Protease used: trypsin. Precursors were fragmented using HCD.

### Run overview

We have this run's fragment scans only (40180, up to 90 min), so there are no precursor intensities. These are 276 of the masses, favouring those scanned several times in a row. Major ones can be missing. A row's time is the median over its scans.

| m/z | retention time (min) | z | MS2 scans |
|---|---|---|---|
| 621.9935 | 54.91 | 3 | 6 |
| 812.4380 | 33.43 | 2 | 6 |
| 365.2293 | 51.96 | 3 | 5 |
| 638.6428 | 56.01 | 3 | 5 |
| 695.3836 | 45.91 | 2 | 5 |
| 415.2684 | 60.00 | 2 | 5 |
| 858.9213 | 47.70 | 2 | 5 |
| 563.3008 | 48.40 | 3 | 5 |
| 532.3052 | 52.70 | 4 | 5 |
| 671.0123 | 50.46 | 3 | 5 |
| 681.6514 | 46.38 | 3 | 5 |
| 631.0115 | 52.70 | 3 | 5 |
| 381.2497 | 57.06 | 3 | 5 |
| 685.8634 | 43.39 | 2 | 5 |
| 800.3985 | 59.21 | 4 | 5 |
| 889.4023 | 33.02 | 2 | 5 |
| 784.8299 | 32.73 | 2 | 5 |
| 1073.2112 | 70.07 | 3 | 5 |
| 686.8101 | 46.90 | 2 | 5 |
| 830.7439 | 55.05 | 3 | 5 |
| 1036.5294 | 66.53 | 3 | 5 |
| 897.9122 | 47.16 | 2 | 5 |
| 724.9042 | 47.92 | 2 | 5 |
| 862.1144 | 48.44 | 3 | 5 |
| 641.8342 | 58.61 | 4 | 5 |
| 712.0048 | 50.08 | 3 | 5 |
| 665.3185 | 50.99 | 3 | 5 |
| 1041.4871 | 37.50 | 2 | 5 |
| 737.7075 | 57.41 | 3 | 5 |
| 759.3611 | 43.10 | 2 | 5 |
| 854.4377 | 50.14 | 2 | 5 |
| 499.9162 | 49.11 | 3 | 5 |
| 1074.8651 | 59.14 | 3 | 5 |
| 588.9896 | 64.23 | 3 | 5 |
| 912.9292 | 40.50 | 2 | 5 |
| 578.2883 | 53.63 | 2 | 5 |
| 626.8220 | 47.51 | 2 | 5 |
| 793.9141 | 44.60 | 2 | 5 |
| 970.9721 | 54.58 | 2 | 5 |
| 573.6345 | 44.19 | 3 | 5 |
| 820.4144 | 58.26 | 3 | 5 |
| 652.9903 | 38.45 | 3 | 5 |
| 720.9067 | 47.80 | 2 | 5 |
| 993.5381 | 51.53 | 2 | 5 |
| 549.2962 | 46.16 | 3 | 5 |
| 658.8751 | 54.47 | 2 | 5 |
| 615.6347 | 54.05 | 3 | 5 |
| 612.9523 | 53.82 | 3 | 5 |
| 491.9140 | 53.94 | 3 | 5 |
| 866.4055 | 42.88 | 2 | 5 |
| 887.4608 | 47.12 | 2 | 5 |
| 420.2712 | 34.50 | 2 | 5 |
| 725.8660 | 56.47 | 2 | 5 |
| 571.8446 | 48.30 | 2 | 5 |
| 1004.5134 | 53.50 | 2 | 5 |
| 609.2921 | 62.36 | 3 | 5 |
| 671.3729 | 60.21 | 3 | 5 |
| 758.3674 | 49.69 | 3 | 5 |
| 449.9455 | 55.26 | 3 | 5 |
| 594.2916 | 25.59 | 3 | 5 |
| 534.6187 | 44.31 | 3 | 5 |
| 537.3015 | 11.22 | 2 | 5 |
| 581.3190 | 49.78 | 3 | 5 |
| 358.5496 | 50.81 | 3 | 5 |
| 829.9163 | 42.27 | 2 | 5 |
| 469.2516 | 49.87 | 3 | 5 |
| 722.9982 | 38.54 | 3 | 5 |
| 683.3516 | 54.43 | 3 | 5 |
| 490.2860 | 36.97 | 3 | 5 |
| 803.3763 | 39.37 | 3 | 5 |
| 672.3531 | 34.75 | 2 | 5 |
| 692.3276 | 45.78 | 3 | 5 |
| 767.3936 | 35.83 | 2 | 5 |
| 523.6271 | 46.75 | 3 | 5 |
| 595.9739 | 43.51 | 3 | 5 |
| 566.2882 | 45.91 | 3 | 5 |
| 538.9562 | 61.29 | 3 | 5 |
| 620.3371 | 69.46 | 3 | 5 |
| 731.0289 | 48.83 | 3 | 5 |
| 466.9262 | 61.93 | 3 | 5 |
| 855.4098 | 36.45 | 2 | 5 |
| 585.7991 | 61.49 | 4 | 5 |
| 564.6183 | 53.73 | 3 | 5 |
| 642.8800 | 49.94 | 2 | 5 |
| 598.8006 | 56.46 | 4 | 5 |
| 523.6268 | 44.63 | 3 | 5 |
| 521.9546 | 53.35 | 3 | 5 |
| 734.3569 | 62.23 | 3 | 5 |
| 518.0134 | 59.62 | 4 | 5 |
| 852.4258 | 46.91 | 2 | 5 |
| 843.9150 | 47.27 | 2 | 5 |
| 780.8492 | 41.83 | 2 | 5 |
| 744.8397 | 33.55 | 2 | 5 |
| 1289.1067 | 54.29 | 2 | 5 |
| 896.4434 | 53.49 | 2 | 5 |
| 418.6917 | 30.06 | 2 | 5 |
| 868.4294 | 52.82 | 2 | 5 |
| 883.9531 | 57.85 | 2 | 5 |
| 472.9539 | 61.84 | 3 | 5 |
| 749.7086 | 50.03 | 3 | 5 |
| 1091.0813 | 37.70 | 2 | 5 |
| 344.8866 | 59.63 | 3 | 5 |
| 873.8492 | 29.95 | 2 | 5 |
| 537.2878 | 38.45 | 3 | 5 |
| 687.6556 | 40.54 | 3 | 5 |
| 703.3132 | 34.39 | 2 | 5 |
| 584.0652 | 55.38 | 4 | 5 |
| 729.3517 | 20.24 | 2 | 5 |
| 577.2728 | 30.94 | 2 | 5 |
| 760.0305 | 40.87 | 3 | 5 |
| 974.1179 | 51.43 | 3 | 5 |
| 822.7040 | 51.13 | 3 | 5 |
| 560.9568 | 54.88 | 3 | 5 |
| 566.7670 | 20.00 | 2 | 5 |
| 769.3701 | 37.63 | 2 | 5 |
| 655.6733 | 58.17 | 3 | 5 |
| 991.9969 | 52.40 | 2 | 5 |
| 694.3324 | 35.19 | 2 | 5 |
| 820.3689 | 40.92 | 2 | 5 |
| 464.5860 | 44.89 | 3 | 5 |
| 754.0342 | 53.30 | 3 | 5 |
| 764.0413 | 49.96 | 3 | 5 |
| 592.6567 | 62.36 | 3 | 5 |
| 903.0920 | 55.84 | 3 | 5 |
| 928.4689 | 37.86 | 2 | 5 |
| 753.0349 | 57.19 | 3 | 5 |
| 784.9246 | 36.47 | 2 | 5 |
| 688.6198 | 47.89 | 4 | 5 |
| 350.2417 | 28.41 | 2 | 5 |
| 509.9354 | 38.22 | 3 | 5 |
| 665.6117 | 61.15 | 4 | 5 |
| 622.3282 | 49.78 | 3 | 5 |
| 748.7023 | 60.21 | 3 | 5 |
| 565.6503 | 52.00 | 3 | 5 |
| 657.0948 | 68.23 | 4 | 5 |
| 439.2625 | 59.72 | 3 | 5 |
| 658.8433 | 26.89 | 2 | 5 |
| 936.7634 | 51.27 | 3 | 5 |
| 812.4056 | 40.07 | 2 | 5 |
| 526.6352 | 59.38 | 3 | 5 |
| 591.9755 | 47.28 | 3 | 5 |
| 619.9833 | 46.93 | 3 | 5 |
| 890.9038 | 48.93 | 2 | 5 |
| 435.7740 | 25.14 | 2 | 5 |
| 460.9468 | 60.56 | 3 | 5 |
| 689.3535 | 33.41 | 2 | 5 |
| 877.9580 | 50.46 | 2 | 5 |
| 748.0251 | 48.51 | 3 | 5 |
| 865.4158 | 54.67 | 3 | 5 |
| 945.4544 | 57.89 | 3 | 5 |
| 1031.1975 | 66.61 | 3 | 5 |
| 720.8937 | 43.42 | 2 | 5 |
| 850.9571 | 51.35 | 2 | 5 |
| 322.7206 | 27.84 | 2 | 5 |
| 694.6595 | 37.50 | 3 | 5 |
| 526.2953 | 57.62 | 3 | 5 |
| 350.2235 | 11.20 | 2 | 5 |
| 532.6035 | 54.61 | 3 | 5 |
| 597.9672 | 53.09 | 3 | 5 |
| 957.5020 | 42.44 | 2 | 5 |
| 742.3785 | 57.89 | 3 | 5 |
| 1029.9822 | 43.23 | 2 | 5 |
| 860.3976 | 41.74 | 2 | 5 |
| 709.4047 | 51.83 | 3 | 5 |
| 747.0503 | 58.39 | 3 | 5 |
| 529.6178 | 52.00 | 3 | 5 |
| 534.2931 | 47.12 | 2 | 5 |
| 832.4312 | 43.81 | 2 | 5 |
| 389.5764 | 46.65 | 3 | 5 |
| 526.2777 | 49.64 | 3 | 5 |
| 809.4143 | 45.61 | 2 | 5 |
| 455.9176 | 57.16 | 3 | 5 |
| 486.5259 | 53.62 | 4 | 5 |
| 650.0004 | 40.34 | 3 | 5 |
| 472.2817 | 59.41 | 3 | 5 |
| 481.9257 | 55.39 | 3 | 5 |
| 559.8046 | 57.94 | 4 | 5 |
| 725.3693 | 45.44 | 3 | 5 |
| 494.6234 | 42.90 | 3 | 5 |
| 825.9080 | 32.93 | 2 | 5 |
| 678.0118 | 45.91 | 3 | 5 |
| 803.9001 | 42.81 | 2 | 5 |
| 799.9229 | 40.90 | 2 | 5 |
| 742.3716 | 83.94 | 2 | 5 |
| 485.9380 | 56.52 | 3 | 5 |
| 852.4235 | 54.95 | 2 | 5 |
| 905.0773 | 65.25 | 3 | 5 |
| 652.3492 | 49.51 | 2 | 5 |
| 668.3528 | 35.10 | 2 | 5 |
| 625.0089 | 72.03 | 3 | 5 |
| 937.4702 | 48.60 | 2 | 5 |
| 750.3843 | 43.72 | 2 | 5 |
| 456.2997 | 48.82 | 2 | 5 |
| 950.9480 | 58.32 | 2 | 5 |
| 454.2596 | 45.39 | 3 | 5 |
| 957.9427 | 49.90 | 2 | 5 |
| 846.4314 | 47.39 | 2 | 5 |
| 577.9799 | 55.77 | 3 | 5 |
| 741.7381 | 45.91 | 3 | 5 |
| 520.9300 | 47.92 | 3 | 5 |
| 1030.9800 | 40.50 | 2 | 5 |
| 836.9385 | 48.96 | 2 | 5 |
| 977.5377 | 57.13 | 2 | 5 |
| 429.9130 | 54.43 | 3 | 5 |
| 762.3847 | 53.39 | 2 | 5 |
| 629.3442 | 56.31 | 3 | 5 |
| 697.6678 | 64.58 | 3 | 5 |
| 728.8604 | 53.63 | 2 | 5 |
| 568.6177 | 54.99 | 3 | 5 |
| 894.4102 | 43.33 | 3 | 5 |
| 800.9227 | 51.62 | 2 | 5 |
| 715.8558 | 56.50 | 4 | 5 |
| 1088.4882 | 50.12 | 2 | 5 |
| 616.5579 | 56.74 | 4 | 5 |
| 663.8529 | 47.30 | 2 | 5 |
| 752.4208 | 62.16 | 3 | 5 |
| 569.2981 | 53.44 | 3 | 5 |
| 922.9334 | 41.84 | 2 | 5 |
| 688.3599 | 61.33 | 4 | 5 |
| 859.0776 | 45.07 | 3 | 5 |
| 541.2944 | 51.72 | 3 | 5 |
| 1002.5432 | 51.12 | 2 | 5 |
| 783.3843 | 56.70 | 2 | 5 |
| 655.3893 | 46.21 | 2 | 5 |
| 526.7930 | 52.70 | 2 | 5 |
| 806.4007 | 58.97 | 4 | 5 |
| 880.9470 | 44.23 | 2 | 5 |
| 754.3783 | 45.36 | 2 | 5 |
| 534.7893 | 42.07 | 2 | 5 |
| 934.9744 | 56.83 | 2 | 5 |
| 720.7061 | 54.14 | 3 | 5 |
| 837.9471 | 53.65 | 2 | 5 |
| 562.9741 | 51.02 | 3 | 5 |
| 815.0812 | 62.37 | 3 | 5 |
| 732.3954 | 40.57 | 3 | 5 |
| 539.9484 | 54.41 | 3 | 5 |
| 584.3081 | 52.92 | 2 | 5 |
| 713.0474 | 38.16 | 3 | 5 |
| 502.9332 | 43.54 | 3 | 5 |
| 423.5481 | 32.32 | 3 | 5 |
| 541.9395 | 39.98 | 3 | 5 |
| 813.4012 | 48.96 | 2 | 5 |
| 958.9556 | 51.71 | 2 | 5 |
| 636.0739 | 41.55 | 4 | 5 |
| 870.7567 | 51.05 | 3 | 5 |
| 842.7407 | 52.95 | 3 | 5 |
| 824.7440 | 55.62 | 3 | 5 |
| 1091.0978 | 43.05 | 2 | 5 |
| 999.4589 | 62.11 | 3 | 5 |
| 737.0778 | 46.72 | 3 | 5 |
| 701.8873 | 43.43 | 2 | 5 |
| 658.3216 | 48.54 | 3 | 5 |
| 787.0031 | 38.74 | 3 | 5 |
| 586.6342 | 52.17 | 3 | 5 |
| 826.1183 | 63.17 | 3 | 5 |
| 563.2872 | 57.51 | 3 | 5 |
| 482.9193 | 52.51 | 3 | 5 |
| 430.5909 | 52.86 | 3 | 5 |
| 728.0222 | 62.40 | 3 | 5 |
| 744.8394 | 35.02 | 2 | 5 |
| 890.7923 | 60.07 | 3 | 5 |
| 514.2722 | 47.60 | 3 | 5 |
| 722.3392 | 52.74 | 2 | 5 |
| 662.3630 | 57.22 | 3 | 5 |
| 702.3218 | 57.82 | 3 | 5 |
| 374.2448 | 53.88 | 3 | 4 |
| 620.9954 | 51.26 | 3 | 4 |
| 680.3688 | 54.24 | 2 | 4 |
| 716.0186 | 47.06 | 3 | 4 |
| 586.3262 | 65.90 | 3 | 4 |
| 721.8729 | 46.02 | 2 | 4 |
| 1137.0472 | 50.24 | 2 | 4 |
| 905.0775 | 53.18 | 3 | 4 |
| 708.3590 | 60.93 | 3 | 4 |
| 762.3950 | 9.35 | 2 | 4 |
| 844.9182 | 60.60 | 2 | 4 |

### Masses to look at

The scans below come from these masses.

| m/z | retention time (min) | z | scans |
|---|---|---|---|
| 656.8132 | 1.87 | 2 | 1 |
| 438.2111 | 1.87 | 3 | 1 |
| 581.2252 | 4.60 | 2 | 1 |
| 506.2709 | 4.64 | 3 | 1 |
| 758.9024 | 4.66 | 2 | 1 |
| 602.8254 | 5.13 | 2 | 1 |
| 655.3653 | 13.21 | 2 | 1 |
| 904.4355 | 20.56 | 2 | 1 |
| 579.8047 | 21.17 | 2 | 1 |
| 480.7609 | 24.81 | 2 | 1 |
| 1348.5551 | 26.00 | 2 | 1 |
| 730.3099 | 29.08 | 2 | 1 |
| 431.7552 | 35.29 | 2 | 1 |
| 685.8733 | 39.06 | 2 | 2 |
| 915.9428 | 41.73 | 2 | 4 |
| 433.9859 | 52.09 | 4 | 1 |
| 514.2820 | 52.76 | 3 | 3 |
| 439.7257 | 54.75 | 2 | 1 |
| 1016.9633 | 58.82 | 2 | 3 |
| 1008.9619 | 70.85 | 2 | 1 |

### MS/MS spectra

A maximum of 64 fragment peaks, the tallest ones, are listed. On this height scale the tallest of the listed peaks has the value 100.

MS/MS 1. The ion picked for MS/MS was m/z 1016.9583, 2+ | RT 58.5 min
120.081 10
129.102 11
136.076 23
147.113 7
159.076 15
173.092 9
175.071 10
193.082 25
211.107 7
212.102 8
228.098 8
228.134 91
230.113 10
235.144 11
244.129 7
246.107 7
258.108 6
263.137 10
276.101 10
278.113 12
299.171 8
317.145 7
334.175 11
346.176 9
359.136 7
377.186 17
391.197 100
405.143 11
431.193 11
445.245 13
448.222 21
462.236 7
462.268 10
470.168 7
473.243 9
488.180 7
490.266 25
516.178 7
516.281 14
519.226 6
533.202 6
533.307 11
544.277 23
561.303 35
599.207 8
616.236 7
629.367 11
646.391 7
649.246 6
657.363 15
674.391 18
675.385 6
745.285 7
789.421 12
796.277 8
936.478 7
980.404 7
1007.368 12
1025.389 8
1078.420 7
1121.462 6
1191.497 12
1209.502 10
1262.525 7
Peak annotations: y2+ +SS (193.082), b2+ +LN (228.134), b3+ +Y (391.197), b4+ +V (490.266), b5+ +A (561.303), b6+ +L (674.391), b7+ +D (789.421), b8+ +F (936.478), y2-H2O+ (175.071), y3-H2O+ (246.107), y4-H2O+ (317.145), b2-NH3+ (211.107), b4-NH3+ (473.243), b5-NH3+ (544.277), b6-NH3+ (657.363), a4+ (462.268), a5+ (533.307), a6+ (646.391), AS internal (159.076), TA internal (173.092), QT-H2O internal (212.102), QT internal (230.113), YV-CO internal (235.144), TAA internal (244.129), EQ internal (258.108), YV internal (263.137), M(+15.99)Q internal (276.101), NY internal (278.113), YVA internal (334.175), QEM(+15.99) internal (405.143), NYVA internal (448.222), QEM(+15.99)Q internal (533.202), Imm-F (120.081), Imm-Y (136.076)
Plausible peptides: {"LNYVALDFEQEM(+15.99)QTAASS": 0.90}

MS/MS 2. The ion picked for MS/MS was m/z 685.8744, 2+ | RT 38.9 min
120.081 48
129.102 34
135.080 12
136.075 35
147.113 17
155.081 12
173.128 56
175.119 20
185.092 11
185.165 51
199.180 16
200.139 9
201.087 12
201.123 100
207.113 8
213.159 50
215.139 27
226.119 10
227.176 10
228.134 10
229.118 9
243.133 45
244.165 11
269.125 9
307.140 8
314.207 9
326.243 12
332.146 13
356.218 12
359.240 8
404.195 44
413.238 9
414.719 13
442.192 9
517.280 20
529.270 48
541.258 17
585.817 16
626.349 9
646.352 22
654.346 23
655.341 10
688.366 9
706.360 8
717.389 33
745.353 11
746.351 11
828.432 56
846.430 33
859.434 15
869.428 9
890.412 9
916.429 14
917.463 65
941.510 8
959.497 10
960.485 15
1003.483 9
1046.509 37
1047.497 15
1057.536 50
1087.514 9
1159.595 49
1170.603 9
Peak annotations: y1+ +K (147.113), y2+ +C(+57.02) (307.140), y3+ +P (404.195), y4+ +L (517.280), y9+ (960.485), y10+ +P (1057.536), y10++ (529.270), y11+ +L (1170.603), y11++ (585.817), b2+ +TV (201.123), b3+ +L (314.207), y1-H2O+ (129.102), y12-H2O++ (626.349), a2+ (173.128), EAVL internal (413.238), PGSEA internal (442.192), PGSEAV internal (541.258)
Plausible peptides: {"TVLPGSEAVLPC(+57.02)K": 0.99}
Likely interfering peptide: VILEAEASAEAIR, charge 2, m/z 686.38; its peaks: y1+ (175.119), b2+ (213.159), b3+ (326.243), y3+ (359.240), y6+ (646.352), y7+ (717.389), y8+ (846.430), y9+ (917.463), y10+ (1046.509), y11+ (1159.595)

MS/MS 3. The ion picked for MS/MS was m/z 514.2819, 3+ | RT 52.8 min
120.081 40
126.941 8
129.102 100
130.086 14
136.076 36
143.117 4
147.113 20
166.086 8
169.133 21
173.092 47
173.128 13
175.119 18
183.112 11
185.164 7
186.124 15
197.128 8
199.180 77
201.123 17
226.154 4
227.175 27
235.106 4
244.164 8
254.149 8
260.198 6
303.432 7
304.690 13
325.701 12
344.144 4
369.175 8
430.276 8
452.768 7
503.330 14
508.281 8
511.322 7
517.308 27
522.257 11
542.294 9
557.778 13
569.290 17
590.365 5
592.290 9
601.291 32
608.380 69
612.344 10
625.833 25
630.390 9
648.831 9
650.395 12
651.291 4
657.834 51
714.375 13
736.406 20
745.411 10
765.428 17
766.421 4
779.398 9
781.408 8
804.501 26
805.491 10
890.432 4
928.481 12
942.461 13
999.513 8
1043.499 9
Peak annotations: y1+ +K (147.113), y2+ +L (260.198), y4+ +DM(+15.99) (522.257), y6+ +KE (779.398), y7+ +Y (942.461), y8+ +T (1043.499), y9++ +A (557.778), y10++ +S (601.291), y11++ +L (657.834), y12++ +L (714.375), b2+ +LL (227.175), y1-H2O+ (129.102), y1-NH3+ (130.086), y10-CH4SO++ (569.290), y10-H2O++ (592.290), y11-CH4SO++ (625.833), y11-H2O++ (648.831), a2+ (199.180), precursor-H2O+++ (508.281), Imm-Y (136.076)
Plausible peptides: {"LLLSATYKEDM(+15.99)LK": 0.99}

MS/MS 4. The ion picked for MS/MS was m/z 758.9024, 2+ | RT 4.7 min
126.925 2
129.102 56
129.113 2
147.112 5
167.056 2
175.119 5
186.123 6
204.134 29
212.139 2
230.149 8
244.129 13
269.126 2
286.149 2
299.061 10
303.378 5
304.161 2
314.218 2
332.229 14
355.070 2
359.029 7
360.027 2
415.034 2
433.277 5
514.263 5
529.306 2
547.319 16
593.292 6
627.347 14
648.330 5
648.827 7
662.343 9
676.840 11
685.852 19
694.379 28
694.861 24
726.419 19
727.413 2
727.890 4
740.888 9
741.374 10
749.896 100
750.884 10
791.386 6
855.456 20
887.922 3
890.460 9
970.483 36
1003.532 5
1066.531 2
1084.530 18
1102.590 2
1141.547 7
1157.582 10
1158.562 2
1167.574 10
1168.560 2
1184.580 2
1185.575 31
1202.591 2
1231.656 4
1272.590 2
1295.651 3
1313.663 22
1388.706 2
Peak annotations: y1+ +K (147.112), y2+ +G (204.134), y3+ +K (332.229), y4+ +T (433.277), y5+ +N (547.319), y6+ +D (662.343), y7+ +E (791.386), y8+ +V (890.460), y9+ +I (1003.532), y10+ +V (1102.590), y11+ +E (1231.656), y12++ +R (694.379), b2+ +ER (286.149), b4+ +EV (514.263), b5+ +I (627.347), b6+ +V (726.419), b7+ +E (855.456), b8+ +D (970.483), b9+ +N (1084.530), b10+ +T (1185.575), b10++ (593.292), b11+ +K (1313.663), b12++ +G (685.852), y1-H2O+ (129.102), y2-H2O+ (186.123), y3-H2O+ (314.218), y5-H2O+ (529.306), b2-NH3+ (269.126), b9-H2O+ (1066.531), b10-H2O+ (1167.574), b10-NH3+ (1168.560), b11-H2O+ (1295.651), b11-H2O++ (648.330), b11-NH3++ (648.827), b12-H2O++ (676.840), a10+ (1157.582), precursor-H2O++ (749.896), TK-H2O internal (212.139), TK internal (230.149), Imm-R (129.113)
Plausible peptides: {"EREVIVEDNTKGK": 0.99}

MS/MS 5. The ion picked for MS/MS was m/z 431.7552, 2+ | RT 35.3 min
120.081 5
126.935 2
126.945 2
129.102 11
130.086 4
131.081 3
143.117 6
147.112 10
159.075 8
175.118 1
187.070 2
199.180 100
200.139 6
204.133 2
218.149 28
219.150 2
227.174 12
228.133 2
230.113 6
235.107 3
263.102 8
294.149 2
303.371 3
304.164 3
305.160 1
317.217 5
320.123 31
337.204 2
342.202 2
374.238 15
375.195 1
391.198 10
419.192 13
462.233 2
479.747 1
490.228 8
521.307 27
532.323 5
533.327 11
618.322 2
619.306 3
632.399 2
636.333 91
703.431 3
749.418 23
Peak annotations: y1+ +K (147.112), y2+ +A (218.149), y3+ +V (317.217), y4+ +G (374.238), y5+ +F (521.307), y6+ +D (636.333), y7+ +I (749.418), b2+ +LI (227.174), b3+ +D (342.202), y1-H2O+ (129.102), y1-NH3+ (130.086), y2-H2O+ (200.139), y6-H2O+ (618.322), y6-NH3+ (619.306), a2+ (199.180), GVA internal (228.133), DF-CO internal (235.107), DF internal (263.102), FGV internal (304.164), DFG internal (320.123), DFGV internal (419.192), Imm-F (120.081), y2+ 13C (219.150)
Plausible peptides: {"LIDFGVAK": 0.99}

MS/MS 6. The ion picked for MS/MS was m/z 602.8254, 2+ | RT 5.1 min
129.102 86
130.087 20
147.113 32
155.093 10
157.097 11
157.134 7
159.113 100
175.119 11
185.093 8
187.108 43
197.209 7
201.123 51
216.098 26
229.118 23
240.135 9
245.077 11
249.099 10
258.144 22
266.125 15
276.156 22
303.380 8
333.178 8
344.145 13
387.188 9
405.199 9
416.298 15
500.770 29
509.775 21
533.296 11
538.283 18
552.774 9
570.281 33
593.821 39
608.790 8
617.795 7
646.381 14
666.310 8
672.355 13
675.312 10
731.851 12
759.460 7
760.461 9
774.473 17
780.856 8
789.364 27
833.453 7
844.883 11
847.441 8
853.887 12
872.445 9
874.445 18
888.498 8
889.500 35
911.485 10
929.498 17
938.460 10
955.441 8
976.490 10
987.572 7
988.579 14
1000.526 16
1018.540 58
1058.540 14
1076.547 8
Peak annotations: y1+ +K (147.113), y2+ +E (276.156), y3+ +E (405.199), y4+ +K (533.296), y5+ +L (646.381), y6+ +K (774.473), y7+ +D (889.500), y8+ +E (1018.540), y8++ (509.775), b2+ +SV (187.108), b6+ (672.355), b8+ +KE (929.498), b9+ +E (1058.540), y1-H2O+ (129.102), y1-NH3+ (130.087), y2-H2O+ (258.144), y3-H2O+ (387.188), y8-H2O+ (1000.526), y8-H2O++ (500.770), b8-H2O+ (911.485), a2+ (159.113), precursor-H2O++ (593.821), VE-CO internal (201.123), VE internal (229.118), ED internal (245.077), VED internal (344.145)
Plausible peptides: {"SVEDKLKEEK": 0.99}

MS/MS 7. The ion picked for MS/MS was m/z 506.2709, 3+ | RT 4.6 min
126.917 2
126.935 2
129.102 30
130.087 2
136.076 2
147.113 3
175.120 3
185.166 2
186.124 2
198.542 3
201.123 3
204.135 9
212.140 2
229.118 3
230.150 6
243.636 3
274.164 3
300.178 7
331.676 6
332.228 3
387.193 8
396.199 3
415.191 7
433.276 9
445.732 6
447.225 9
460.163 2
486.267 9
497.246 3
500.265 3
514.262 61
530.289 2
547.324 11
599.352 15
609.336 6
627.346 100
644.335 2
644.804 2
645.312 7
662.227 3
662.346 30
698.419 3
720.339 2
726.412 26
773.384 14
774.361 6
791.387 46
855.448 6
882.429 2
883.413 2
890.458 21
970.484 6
The same neutral mass as scan 4, in a different charge state and at about the same time. The peaks in common include that scan's y1+, y2+, y3+, y4+, y5+, y6+, y7+ and y8+.
Peak annotations: y1+ +K (147.113), y2+ +G (204.135), y3+ +K (332.228), y4+ +T (433.276), y5+ +N (547.324), y5++ (274.164), y6+ +D (662.346), y6++ (331.676), y7+ +E (791.387), y7++ (396.199), y8+ +V (890.458), y8++ (445.732), b3+ +ERE (415.191), b4+ +V (514.262), b5+ +I (627.346), b6+ +V (726.412), b7+ +E (855.448), b8+ +D (970.484), y1-H2O+ (129.102), y1-NH3+ (130.087), y2-H2O+ (186.124), y5-NH3+ (530.289), y6-H2O+ (644.335), y6-NH3+ (645.312), y7-H2O+ (773.384), y7-NH3+ (774.361), b5-H2O+ (609.336), a3+ (387.193), a4+ (486.267), a5+ (599.352), a6+ (698.419), precursor-H2O+++ (500.265), EV-CO internal (201.123), TK-H2O internal (212.140), EV internal (229.118), TK internal (230.150)
Plausible peptides: {"EREVIVEDNTKGK": 0.99}

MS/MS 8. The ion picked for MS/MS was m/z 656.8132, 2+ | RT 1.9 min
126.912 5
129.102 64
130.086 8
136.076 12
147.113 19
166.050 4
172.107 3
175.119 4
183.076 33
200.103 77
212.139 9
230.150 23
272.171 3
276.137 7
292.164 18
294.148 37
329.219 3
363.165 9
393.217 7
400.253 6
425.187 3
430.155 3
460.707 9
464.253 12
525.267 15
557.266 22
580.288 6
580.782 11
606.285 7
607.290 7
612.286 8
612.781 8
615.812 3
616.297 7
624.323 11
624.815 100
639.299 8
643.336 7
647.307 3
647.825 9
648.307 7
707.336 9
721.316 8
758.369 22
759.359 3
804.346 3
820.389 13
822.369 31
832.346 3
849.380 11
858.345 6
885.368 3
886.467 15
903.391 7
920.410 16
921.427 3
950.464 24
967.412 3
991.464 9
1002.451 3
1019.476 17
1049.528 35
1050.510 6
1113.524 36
Peak annotations: y1+ +K (147.113), y2+ +M(+15.99) (294.148), y3+ +V (393.217), y4+ +A (464.253), y6+ +NE (707.336), y7+ +D (822.369), y8+ +K (950.464), y9+ +Y (1113.524), y9++ (557.266), b2+ +AQ (200.103), b3+ +Y (363.165), b5+ +KD (606.285), b7+ +NE (849.380), b7++ (425.187), b8+ +A (920.410), b8++ (460.707), b9+ +V (1019.476), y1-H2O+ (129.102), y1-NH3+ (130.086), y2-CH4SO+ (230.150), y2-H2O+ (276.137), y3-CH4SO+ (329.219), y4-CH4SO+ (400.253), y6-CH4SO+ (643.336), y7-CH4SO+ (758.369), y7-H2O+ (804.346), y8-CH4SO+ (886.467), y9-CH4SO+ (1049.528), y9-CH4SO++ (525.267), y10-H2O++ (612.286), y10-NH3++ (612.781), b2-NH3+ (183.076), b7-NH3+ (832.346), b8-NH3+ (903.391), b9-NH3+ (1002.451), a2+ (172.107), precursor-CH4SO++ (624.815), precursor-NH3++ (648.307), YK internal (292.164), DNEA internal (430.155), Imm-Y (136.076)
Plausible peptides: {"AQYKDNEAVM(+15.99)K": 0.99}

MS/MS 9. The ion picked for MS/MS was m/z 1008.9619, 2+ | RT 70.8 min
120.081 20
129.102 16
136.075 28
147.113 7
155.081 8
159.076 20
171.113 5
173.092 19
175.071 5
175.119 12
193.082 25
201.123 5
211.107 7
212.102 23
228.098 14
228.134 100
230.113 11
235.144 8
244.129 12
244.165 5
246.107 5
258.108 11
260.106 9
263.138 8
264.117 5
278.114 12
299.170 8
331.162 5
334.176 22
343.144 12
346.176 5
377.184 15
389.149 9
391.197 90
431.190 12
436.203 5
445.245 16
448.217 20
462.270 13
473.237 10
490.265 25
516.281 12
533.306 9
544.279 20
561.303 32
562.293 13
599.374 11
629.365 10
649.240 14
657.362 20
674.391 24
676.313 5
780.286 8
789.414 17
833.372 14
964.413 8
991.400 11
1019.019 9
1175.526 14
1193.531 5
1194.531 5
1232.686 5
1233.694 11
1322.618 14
Compared with scan 1, the neutral mass is about 15.99 Da lighter. The peaks in common include that scan's b2+, b3+, b4+, b5+, b6+, b7+ and y2+.
Peak annotations: y2+ +SS (193.082), y3+ +A (264.117), y5+ +TA (436.203), b2+ +LN (228.134), b3+ +Y (391.197), b4+ +V (490.265), b5+ +A (561.303), b6+ +L (674.391), b7+ +D (789.414), b11+ (1322.618), y2-H2O+ (175.071), y3-H2O+ (246.107), b2-NH3+ (211.107), b4-NH3+ (473.237), b5-NH3+ (544.279), b6-NH3+ (657.362), a4+ (462.270), a5+ (533.306), TA-H2O internal (155.081), AS internal (159.076), VA internal (171.113), TA internal (173.092), QT-H2O internal (212.102), QT internal (230.113), YV-CO internal (235.144), TAA internal (244.129), EQ internal (258.108), MQ internal (260.106), YV internal (263.138), NY internal (278.114), TAAS internal (331.162), YVA internal (334.176), NYV internal (377.184), QEM internal (389.149), NYVA internal (448.217), Imm-F (120.081), Imm-Y (136.075)
Plausible peptides: {"LNYVALDFEQEMQTAASS": 0.98}

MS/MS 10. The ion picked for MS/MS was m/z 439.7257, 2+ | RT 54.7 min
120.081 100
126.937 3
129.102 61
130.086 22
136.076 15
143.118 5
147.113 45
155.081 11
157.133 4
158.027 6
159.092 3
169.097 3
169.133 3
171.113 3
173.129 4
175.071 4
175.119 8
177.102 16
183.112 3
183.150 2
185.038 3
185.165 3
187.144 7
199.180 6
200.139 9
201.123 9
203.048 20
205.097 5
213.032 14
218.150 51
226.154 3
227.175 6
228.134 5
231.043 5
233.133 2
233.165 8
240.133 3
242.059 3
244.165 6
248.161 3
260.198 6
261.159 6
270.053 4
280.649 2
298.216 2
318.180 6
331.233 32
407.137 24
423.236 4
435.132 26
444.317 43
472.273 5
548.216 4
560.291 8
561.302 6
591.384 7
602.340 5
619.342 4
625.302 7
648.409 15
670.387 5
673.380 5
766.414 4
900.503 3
Peak annotations: y1+ +K (147.113), y2+ +A (218.150), y3+ +L (331.233), y4+ +L (444.317), y5+ +F (591.384), y6+ +G (648.409), b2+ +C(+39.99)S (231.043), b4+ +GF (435.132), b5+ +L (548.216), y1-H2O+ (129.102), y1-NH3+ (130.086), y2-H2O+ (200.139), y2-NH3+ (201.123), b2-H2O+ (213.032), b3-H2O+ (270.053), a2+ (203.048), a4+ (407.137), GF-CO internal (177.102), LL-CO internal (199.180), GF internal (205.097), LL internal (227.175), FL-CO internal (233.165), FL internal (261.159), GFL internal (318.180), Imm-F (120.081)
Plausible peptides: {"C(+39.99)SGFLLAK": 0.75}

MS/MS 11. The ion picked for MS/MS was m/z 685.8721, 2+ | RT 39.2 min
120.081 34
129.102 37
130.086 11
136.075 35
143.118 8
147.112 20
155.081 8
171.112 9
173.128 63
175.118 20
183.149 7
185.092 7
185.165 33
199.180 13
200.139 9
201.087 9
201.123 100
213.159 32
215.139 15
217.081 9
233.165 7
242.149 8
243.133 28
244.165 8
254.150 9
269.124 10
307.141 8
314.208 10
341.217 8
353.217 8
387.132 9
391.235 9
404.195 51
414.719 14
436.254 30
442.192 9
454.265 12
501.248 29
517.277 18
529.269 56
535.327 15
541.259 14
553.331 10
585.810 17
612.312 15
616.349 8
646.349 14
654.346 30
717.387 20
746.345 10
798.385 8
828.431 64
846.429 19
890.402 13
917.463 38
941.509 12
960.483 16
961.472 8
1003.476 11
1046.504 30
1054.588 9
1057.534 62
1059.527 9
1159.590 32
Same precursor as scan 2 and at about the same time. The peaks in common include scan 2's y1+, y2+, y3+, y4+, y9+, y10+, y10++ and y11++.
Peak annotations: y1+ +K (147.112), y2+ +C(+57.02) (307.141), y3+ +P (404.195), y4+ +L (517.277), y5+ +V (616.349), y9+ (960.483), y10+ +P (1057.534), y10++ (529.269), y11++ +L (585.810), b2+ +TV (201.123), b3+ +L (314.208), y1-H2O+ (129.102), y1-NH3+ (130.086), a2+ (173.128), PGSEA internal (442.192), PGSEAV internal (541.259)
Plausible peptides: {"TVLPGSEAVLPC(+57.02)K": 0.99}

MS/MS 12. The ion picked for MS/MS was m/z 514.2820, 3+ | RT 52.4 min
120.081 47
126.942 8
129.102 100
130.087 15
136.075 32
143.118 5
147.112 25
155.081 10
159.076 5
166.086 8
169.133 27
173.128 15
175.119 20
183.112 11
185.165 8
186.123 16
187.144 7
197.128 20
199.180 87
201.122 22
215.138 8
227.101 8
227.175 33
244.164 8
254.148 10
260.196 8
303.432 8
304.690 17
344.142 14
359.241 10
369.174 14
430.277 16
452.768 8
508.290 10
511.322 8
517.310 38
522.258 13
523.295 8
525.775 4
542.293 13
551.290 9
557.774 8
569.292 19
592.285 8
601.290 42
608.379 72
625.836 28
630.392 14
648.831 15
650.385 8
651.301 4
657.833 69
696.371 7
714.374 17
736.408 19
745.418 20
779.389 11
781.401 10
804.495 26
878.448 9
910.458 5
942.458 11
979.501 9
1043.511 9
The same precursor as scan 3 and at about the same time. The peaks in common include scan 3's y4+, y6+, y7+, y8+, y9++, y10++, y11++ and y12++.
Peak annotations: y1+ +K (147.112), y2+ +L (260.196), y4+ +DM(+15.99) (522.258), y5+ +E (651.301), y6+ +K (779.389), y7+ +Y (942.458), y8+ +T (1043.511), y9++ +A (557.774), y10++ +S (601.290), y11++ +L (657.833), y12++ +L (714.374), b2+ +LL (227.175), y1-H2O+ (129.102), y1-NH3+ (130.087), y8-CH4SO+ (979.501), y9-CH4SO++ (525.775), y10-CH4SO++ (569.292), y10-H2O++ (592.285), y11-CH4SO++ (625.836), y11-H2O++ (648.831), a2+ (199.180), Imm-Y (136.075)
Plausible peptides: {"LLLSATYKEDM(+15.99)LK": 0.99}

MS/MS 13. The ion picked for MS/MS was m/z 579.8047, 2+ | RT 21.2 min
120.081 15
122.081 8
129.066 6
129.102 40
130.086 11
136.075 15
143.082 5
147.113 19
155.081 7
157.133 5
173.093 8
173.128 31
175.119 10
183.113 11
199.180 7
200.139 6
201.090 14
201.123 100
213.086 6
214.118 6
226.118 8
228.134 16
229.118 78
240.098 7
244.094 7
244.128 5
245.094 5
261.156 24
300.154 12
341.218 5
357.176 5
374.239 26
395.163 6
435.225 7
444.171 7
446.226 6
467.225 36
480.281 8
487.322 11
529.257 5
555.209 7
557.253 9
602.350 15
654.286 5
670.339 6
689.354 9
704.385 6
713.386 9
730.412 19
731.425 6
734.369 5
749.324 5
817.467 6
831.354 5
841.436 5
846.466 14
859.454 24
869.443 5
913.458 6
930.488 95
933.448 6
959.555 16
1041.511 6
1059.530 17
Peak annotations: y1+ +K (147.113), y2+ +N (261.156), y3+ +L (374.239), y4+ +I (487.322), y5+ +D (602.350), y6+ +Q (730.412), y7+ +E (859.454), y8+ +A (930.488), y9+ +E (1059.530), b2+ +VE (229.118), b3+ +A (300.154), b5+ +EQ (557.253), y1-H2O+ (129.102), y1-NH3+ (130.086), y2-NH3+ (244.128), y6-NH3+ (713.386), y7-H2O+ (841.436), y8-NH3+ (913.458), y9-H2O+ (1041.511), a2+ (201.123), a5+ (529.257), LN-CO internal (200.139), LN internal (228.134), QD internal (244.094), ILN internal (341.218), QDI internal (357.176), AEQD internal (444.171)
Plausible peptides: {"VEAEQDILNK": 0.99}

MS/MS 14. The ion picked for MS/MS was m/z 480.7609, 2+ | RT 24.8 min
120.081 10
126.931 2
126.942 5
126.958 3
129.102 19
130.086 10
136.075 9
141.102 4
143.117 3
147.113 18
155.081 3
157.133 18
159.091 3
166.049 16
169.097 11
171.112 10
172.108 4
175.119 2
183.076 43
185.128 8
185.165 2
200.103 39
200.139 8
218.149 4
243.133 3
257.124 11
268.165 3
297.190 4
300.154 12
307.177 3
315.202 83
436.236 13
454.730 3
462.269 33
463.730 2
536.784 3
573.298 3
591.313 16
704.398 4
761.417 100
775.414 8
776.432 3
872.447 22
Peak annotations: y1+ +K (147.113), y2+ +A (218.149), y3+ +P (315.202), y4+ +F (462.269), y5+ +E (591.313), y6+ +L (704.398), y7+ +G (761.417), b2+ +AQ (200.103), b3+ +G (257.124), y1-H2O+ (129.102), y1-NH3+ (130.086), y2-H2O+ (200.139), y3-H2O+ (297.190), y5-H2O+ (573.298), y8-NH3+ (872.447), y8-H2O++ (436.236), b2-NH3+ (183.076), a2+ (172.108), PA-CO internal (141.102), GL-CO internal (143.117), PA internal (169.097), GL internal (171.112), LE internal (243.133), GLE internal (300.154), Imm-F (120.081)
Plausible peptides: {"AQGLEFPAK": 0.99}

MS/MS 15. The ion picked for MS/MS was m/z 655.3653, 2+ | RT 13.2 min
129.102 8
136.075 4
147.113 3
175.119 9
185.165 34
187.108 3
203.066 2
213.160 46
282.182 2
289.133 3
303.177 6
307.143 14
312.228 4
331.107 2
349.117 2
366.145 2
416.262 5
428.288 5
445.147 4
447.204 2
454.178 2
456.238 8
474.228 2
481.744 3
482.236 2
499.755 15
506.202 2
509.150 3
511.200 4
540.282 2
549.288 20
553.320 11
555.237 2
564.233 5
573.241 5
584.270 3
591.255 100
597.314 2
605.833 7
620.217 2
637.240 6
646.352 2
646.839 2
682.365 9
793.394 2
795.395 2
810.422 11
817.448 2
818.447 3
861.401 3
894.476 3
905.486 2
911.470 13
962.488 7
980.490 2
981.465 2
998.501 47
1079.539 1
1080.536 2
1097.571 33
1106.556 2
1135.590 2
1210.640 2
Peak annotations: y1+ +R (175.119), y2+ +Q (303.177), y3+ +I (416.262), y4+ +H (553.320), y5+ +E (682.365), y6+ +Q (810.422), y7+ +T (911.470), y7++ (456.238), y8+ +S (998.501), y8++ (499.755), y9+ +V (1097.571), y9++ (549.288), y10++ +L (605.833), b2+ +VL (213.160), b3+ +V (312.228), b8+ (894.476), y6-NH3+ (793.394), y8-H2O+ (980.490), y9-NH3+ (1080.536), y9-H2O++ (540.282), y10-NH3++ (597.314), a2+ (185.165), VS internal (187.108)
Plausible peptides: {"VLVSTQEHIQR": 0.99}

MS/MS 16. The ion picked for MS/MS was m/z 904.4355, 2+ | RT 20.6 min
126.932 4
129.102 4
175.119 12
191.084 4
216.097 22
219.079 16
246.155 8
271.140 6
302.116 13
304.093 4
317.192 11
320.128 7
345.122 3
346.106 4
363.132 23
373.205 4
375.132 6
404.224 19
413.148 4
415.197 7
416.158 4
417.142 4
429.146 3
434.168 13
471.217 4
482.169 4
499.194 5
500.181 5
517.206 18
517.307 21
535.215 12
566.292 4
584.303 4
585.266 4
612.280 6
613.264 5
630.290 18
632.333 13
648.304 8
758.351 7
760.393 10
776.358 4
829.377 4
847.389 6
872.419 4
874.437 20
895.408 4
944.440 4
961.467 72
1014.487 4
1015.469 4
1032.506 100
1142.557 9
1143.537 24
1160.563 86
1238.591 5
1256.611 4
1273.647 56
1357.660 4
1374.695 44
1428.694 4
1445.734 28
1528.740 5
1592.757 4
Peak annotations: y1+ +R (175.119), y2+ +A (246.155), y3+ +A (317.192), y4+ +S (404.224), y5+ +L (517.307), y6+ +D (632.333), y7+ +Q (760.393), y8+ +N (874.437), y9+ +S (961.467), y10+ +A (1032.506), y11+ +Q (1160.563), y12+ +L (1273.647), y13+ +T (1374.695), y14+ +A (1445.734), y15+ +M(+15.99) (1592.757), b2+ +SQ (216.097), b3+ +M(+15.99) (363.132), b4+ +A (434.168), b5+ +T (535.215), b6+ +L (648.304), b7+ +Q (776.358), b8+ +A (847.389), y9-NH3+ (944.440), y10-H2O+ (1014.487), y10-NH3+ (1015.469), y11-H2O+ (1142.557), y11-NH3+ (1143.537), y12-NH3+ (1256.611), y13-NH3+ (1357.660), y14-NH3+ (1428.694), b3-H2O+ (345.122), b3-NH3+ (346.106), b4-H2O+ (416.158), b4-NH3+ (417.142), b5-CH4SO+ (471.217), b5-H2O+ (517.206), b6-CH4SO+ (584.303), b6-H2O+ (630.290), b7-H2O+ (758.351), M(+15.99)A-CO internal (191.084), M(+15.99)A internal (219.079), M(+15.99)AT-H2O internal (302.116), M(+15.99)AT internal (320.128)
Plausible peptides: {"SQM(+15.99)ATLQASNQDLSAAR": 0.99}

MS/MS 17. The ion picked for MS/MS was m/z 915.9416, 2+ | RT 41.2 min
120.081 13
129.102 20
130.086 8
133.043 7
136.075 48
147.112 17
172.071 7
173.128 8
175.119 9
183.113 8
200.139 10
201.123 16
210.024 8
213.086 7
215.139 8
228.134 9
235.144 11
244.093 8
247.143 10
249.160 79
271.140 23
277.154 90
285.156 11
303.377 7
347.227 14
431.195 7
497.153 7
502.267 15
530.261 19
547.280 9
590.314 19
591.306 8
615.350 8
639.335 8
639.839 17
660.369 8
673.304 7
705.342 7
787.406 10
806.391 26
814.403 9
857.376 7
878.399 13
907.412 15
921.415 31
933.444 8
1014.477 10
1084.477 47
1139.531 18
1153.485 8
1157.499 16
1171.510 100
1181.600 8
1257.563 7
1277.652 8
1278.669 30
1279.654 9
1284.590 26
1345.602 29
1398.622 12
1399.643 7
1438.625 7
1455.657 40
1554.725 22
Peak annotations: y1+ +K (147.112), y3+ +SL (347.227), y5+ +NE (590.314), y6+ +D (705.342), y7+ +T (806.391), y8+ +D (921.415), y9+ +Y (1084.477), y10+ +S (1171.510), y11+ +L (1284.590), y13+ +GN (1455.657), y14+ +V (1554.725), b2+ +IY (277.154), b6+ (660.369), y1-H2O+ (129.102), y1-NH3+ (130.086), y13-NH3+ (1438.625), b5-NH3+ (530.261), a2+ (249.160), GN internal (172.071), LS-CO internal (173.128), LS-H2O internal (183.113), NL-CO internal (200.139), LS internal (201.123), NL internal (228.134), NE internal (244.093), VGN internal (271.140), GNL internal (285.156), Imm-Y (136.075)
Plausible peptides: {"IYVGNLSYDTDNESLK": 0.99}

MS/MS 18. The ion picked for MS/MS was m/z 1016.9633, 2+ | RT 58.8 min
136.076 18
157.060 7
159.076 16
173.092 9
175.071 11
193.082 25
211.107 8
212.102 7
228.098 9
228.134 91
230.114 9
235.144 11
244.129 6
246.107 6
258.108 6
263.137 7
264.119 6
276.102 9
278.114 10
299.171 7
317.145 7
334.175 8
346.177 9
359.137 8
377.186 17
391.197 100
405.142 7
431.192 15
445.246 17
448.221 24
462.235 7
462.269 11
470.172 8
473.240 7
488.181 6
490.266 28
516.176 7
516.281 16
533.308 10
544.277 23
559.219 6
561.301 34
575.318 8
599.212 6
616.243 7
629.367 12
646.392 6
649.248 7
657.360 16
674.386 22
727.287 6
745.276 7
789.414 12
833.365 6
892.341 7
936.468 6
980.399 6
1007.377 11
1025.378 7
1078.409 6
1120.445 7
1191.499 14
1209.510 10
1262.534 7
Same precursor as scan 1 and at about the same time. The peaks in common include that scan's b2+, b3+, b4+, b5+, b6+, b7+ and y2+.
Peak annotations: y2+ +SS (193.082), y3+ +A (264.119), b2+ +LN (228.134), b3+ +Y (391.197), b4+ +V (490.266), b5+ +A (561.301), b6+ +L (674.386), b7+ +D (789.414), y2-H2O+ (175.071), y3-H2O+ (246.107), y4-H2O+ (317.145), b2-NH3+ (211.107), b4-NH3+ (473.240), b5-NH3+ (544.277), b6-NH3+ (657.360), a4+ (462.269), a5+ (533.308), a6+ (646.392), AS internal (159.076), TA internal (173.092), QT-H2O internal (212.102), QT internal (230.114), YV-CO internal (235.144), TAA internal (244.129), EQ internal (258.108), YV internal (263.137), M(+15.99)Q internal (276.102), NY internal (278.114), YVA internal (334.175), QEM(+15.99) internal (405.142), NYVA internal (448.221), Imm-Y (136.076)
Plausible peptides: {"LNYVALDFEQEM(+15.99)QTAASS": 0.98}

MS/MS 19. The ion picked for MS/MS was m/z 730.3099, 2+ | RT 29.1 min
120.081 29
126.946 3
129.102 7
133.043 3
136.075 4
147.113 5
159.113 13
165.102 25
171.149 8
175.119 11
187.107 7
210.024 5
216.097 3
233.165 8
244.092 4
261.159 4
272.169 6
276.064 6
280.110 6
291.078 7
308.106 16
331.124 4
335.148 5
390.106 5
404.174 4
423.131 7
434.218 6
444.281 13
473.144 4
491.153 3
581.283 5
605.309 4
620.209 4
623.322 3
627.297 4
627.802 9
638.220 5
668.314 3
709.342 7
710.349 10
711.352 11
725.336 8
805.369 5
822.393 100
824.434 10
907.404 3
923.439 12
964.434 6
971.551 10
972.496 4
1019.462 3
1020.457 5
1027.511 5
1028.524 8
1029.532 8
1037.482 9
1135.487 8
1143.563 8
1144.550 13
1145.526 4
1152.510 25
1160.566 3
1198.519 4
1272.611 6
Peak annotations: y1+ +R (175.119), y2+ +C(+57.02) (335.148), y3+ +V (434.218), y4+ +F (581.283), y5+ +S (668.314), y6+ +G (725.336), y7+ +P (822.393), y8+ +T (923.439), y9+ +N (1037.482), y10+ +D (1152.510), b2+ +FC(+57.02) (308.106), b3+ +D (423.131), b5+ +NT (638.220), y7-NH3+ (805.369), y9-H2O+ (1019.462), y9-NH3+ (1020.457), y10-NH3+ (1135.487), b5-H2O+ (620.209), a2+ (280.110), NT internal (216.097), C(+57.02)D internal (276.064), DNT internal (331.124), C(+57.02)DN internal (390.106), C(+57.02)DNT internal (491.153), Imm-F (120.081), Imm-C(cam) (133.043)
Plausible peptides: {"FC(+57.02)DNTPGSFVC(+57.02)R": 0.99}

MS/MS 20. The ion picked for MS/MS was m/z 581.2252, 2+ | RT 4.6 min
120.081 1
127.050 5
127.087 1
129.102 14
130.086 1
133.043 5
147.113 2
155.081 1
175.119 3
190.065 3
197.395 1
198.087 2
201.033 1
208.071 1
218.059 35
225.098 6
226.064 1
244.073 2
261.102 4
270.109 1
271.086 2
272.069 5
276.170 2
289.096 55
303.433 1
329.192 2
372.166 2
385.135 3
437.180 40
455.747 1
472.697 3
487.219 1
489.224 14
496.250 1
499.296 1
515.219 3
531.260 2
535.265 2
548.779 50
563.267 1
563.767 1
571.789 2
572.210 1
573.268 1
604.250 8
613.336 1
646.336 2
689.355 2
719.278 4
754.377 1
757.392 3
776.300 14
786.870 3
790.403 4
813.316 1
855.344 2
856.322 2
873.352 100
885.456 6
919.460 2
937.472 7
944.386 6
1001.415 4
Peak annotations: y1+ +R (175.119), y3+ +GP (329.192), y4+ +C(+57.02) (489.224), y5+ +D (604.250), y6+ +D (719.278), y7+ +G (776.300), y8+ +P (873.352), y8++ (437.180), y9+ +A (944.386), y9++ (472.697), y10+ +G (1001.415), b2+ +C(+57.02)G (218.059), b3+ +A (289.096), y8-H2O+ (855.344), y8-NH3+ (856.322), b3-H2O+ (271.086), a1+ (133.043), a2+ (190.065), a3+ (261.102), PG-CO internal (127.087), PG internal (155.081), PGD internal (270.109), PGDD internal (385.135)
Plausible peptides: {"C(+57.02)GAPGDDC(+57.02)GPR": 0.99}

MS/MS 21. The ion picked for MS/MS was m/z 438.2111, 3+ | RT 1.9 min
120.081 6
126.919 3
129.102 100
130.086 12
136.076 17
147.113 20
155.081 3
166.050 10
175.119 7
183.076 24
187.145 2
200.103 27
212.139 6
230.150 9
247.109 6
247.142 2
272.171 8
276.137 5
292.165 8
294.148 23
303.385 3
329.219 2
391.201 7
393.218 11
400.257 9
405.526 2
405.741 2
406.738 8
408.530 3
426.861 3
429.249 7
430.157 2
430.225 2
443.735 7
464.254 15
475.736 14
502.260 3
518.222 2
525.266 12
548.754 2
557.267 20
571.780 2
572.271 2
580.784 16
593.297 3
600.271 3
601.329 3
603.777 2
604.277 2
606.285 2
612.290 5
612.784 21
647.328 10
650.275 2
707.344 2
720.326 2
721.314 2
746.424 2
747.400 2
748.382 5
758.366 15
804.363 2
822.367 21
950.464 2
Same neutral mass as scan 8, at another charge and at about the same time. Recurring here: scan 8's y1+, y2+, y3+, y4+, y6+, y7+, y8+ and y9++.
Peak annotations: y1+ +K (147.113), y2+ +M(+15.99) (294.148), y3+ +V (393.218), y4+ +A (464.254), y5+ +E (593.297), y6+ +N (707.344), y7+ +D (822.367), y8+ +K (950.464), y8++ (475.736), y9++ +Y (557.267), b2+ +AQ (200.103), b5+ +YKD (606.285), b6+ +N (720.326), y1-H2O+ (129.102), y1-NH3+ (130.086), y2-CH4SO+ (230.150), y2-H2O+ (276.137), y3-CH4SO+ (329.219), y4-CH4SO+ (400.257), y7-CH4SO+ (758.366), y7-H2O+ (804.363), y8-CH4SO++ (443.735), y9-CH4SO++ (525.266), y9-NH3++ (548.754), y10-H2O++ (612.290), y10-NH3++ (612.784), b2-NH3+ (183.076), VM(+15.99) internal (247.109), YK internal (292.165), DNEA internal (430.157), Imm-Y (136.076)
Plausible peptides: {"AQYKDNEAVM(+15.99)K": 0.99}

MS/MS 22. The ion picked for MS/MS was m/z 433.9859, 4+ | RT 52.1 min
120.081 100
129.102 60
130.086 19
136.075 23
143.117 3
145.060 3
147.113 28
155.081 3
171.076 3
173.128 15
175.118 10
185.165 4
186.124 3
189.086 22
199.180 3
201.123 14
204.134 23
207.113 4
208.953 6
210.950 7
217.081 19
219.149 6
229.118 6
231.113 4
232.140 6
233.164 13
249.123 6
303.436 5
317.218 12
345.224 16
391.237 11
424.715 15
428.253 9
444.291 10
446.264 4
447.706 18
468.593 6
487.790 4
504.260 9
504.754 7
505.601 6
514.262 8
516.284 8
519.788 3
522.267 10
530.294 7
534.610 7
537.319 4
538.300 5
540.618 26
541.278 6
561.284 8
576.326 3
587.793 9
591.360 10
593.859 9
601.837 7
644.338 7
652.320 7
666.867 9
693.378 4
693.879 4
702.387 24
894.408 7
Peak annotations: y1+ +K (147.113), y2+ +G (204.134), y3+ +L (317.218), y4+ +E (446.264), y5+ +D (561.284), y12++ (666.867), y13++ +A (702.387), y13+++ (468.593), y15+++ +SE (540.618), b2+ +LS (201.123), b12++ (644.338), y1-H2O+ (129.102), y1-NH3+ (130.086), y2-H2O+ (186.124), y4-H2O+ (428.253), y13-H2O++ (693.378), a2+ (173.128), SE-CO internal (189.086), SE internal (217.081), Imm-F (120.081), y13-H2O++ 13C (693.879)
Plausible peptides: {"LSEATKRPAAFDELGK": 0.98}

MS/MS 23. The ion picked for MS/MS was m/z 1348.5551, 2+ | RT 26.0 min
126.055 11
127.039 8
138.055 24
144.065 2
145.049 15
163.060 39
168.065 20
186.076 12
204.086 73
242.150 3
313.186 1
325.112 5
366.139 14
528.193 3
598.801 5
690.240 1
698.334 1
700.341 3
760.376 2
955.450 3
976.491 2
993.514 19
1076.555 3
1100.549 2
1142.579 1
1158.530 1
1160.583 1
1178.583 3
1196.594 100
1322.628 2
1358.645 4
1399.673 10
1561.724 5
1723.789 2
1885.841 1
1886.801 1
Peak annotations: b2+ +LQ (242.150), b3+ +A (313.186), b6+ +WNF (760.376), HexNAc fragment oxonium (138.055), HexNAc fragment oxonium (144.065), HexNAc-2H2O oxonium (168.065), HexNAc-H2O oxonium (186.076), HexNAc oxonium (204.086), HexHexNAc oxonium (366.139), Hex2HexNAc oxonium (528.193), Y1++ (598.801), Y2++ (700.341), Y0+ (993.514), Y1+ (1196.594), Y2+ (1399.673), Y3+ (1561.724), Y4+ (1723.789), Y5+ (1885.841)
Plausible peptides: {"LQAWN(+1702.58)FSK": 0.90}

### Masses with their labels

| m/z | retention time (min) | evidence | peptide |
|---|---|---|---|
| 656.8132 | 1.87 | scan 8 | AQYKDNEAVM(+15.99)K |
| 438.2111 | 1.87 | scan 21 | AQYKDNEAVM(+15.99)K |
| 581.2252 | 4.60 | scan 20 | C(+57.02)GAPGDDC(+57.02)GPR |
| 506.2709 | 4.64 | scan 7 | EREVIVEDNTKGK |
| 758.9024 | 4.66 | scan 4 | EREVIVEDNTKGK |
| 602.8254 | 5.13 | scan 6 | SVEDKLKEEK |
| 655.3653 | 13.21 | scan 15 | VLVSTQEHIQR |
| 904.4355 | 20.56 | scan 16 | SQM(+15.99)ATLQASNQDLSAAR |
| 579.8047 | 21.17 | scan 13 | VEAEQDILNK |
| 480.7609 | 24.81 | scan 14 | AQGLEFPAK |
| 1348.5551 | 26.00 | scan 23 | LQAWN(+1702.58)FSK |
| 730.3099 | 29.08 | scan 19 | FC(+57.02)DNTPGSFVC(+57.02)R |
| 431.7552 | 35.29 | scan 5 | LIDFGVAK |
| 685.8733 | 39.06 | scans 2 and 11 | TVLPGSEAVLPC(+57.02)K |
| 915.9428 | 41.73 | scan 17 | IYVGNLSYDTDNESLK |
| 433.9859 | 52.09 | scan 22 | LSEATKRPAAFDELGK |
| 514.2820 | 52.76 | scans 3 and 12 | LLLSATYKEDM(+15.99)LK |
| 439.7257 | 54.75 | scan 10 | C(+39.99)SGFLLAK (uncertain) |
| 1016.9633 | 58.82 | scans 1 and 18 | LNYVALDFEQEM(+15.99)QTAASS |
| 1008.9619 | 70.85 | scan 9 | LNYVALDFEQEMQTAASS |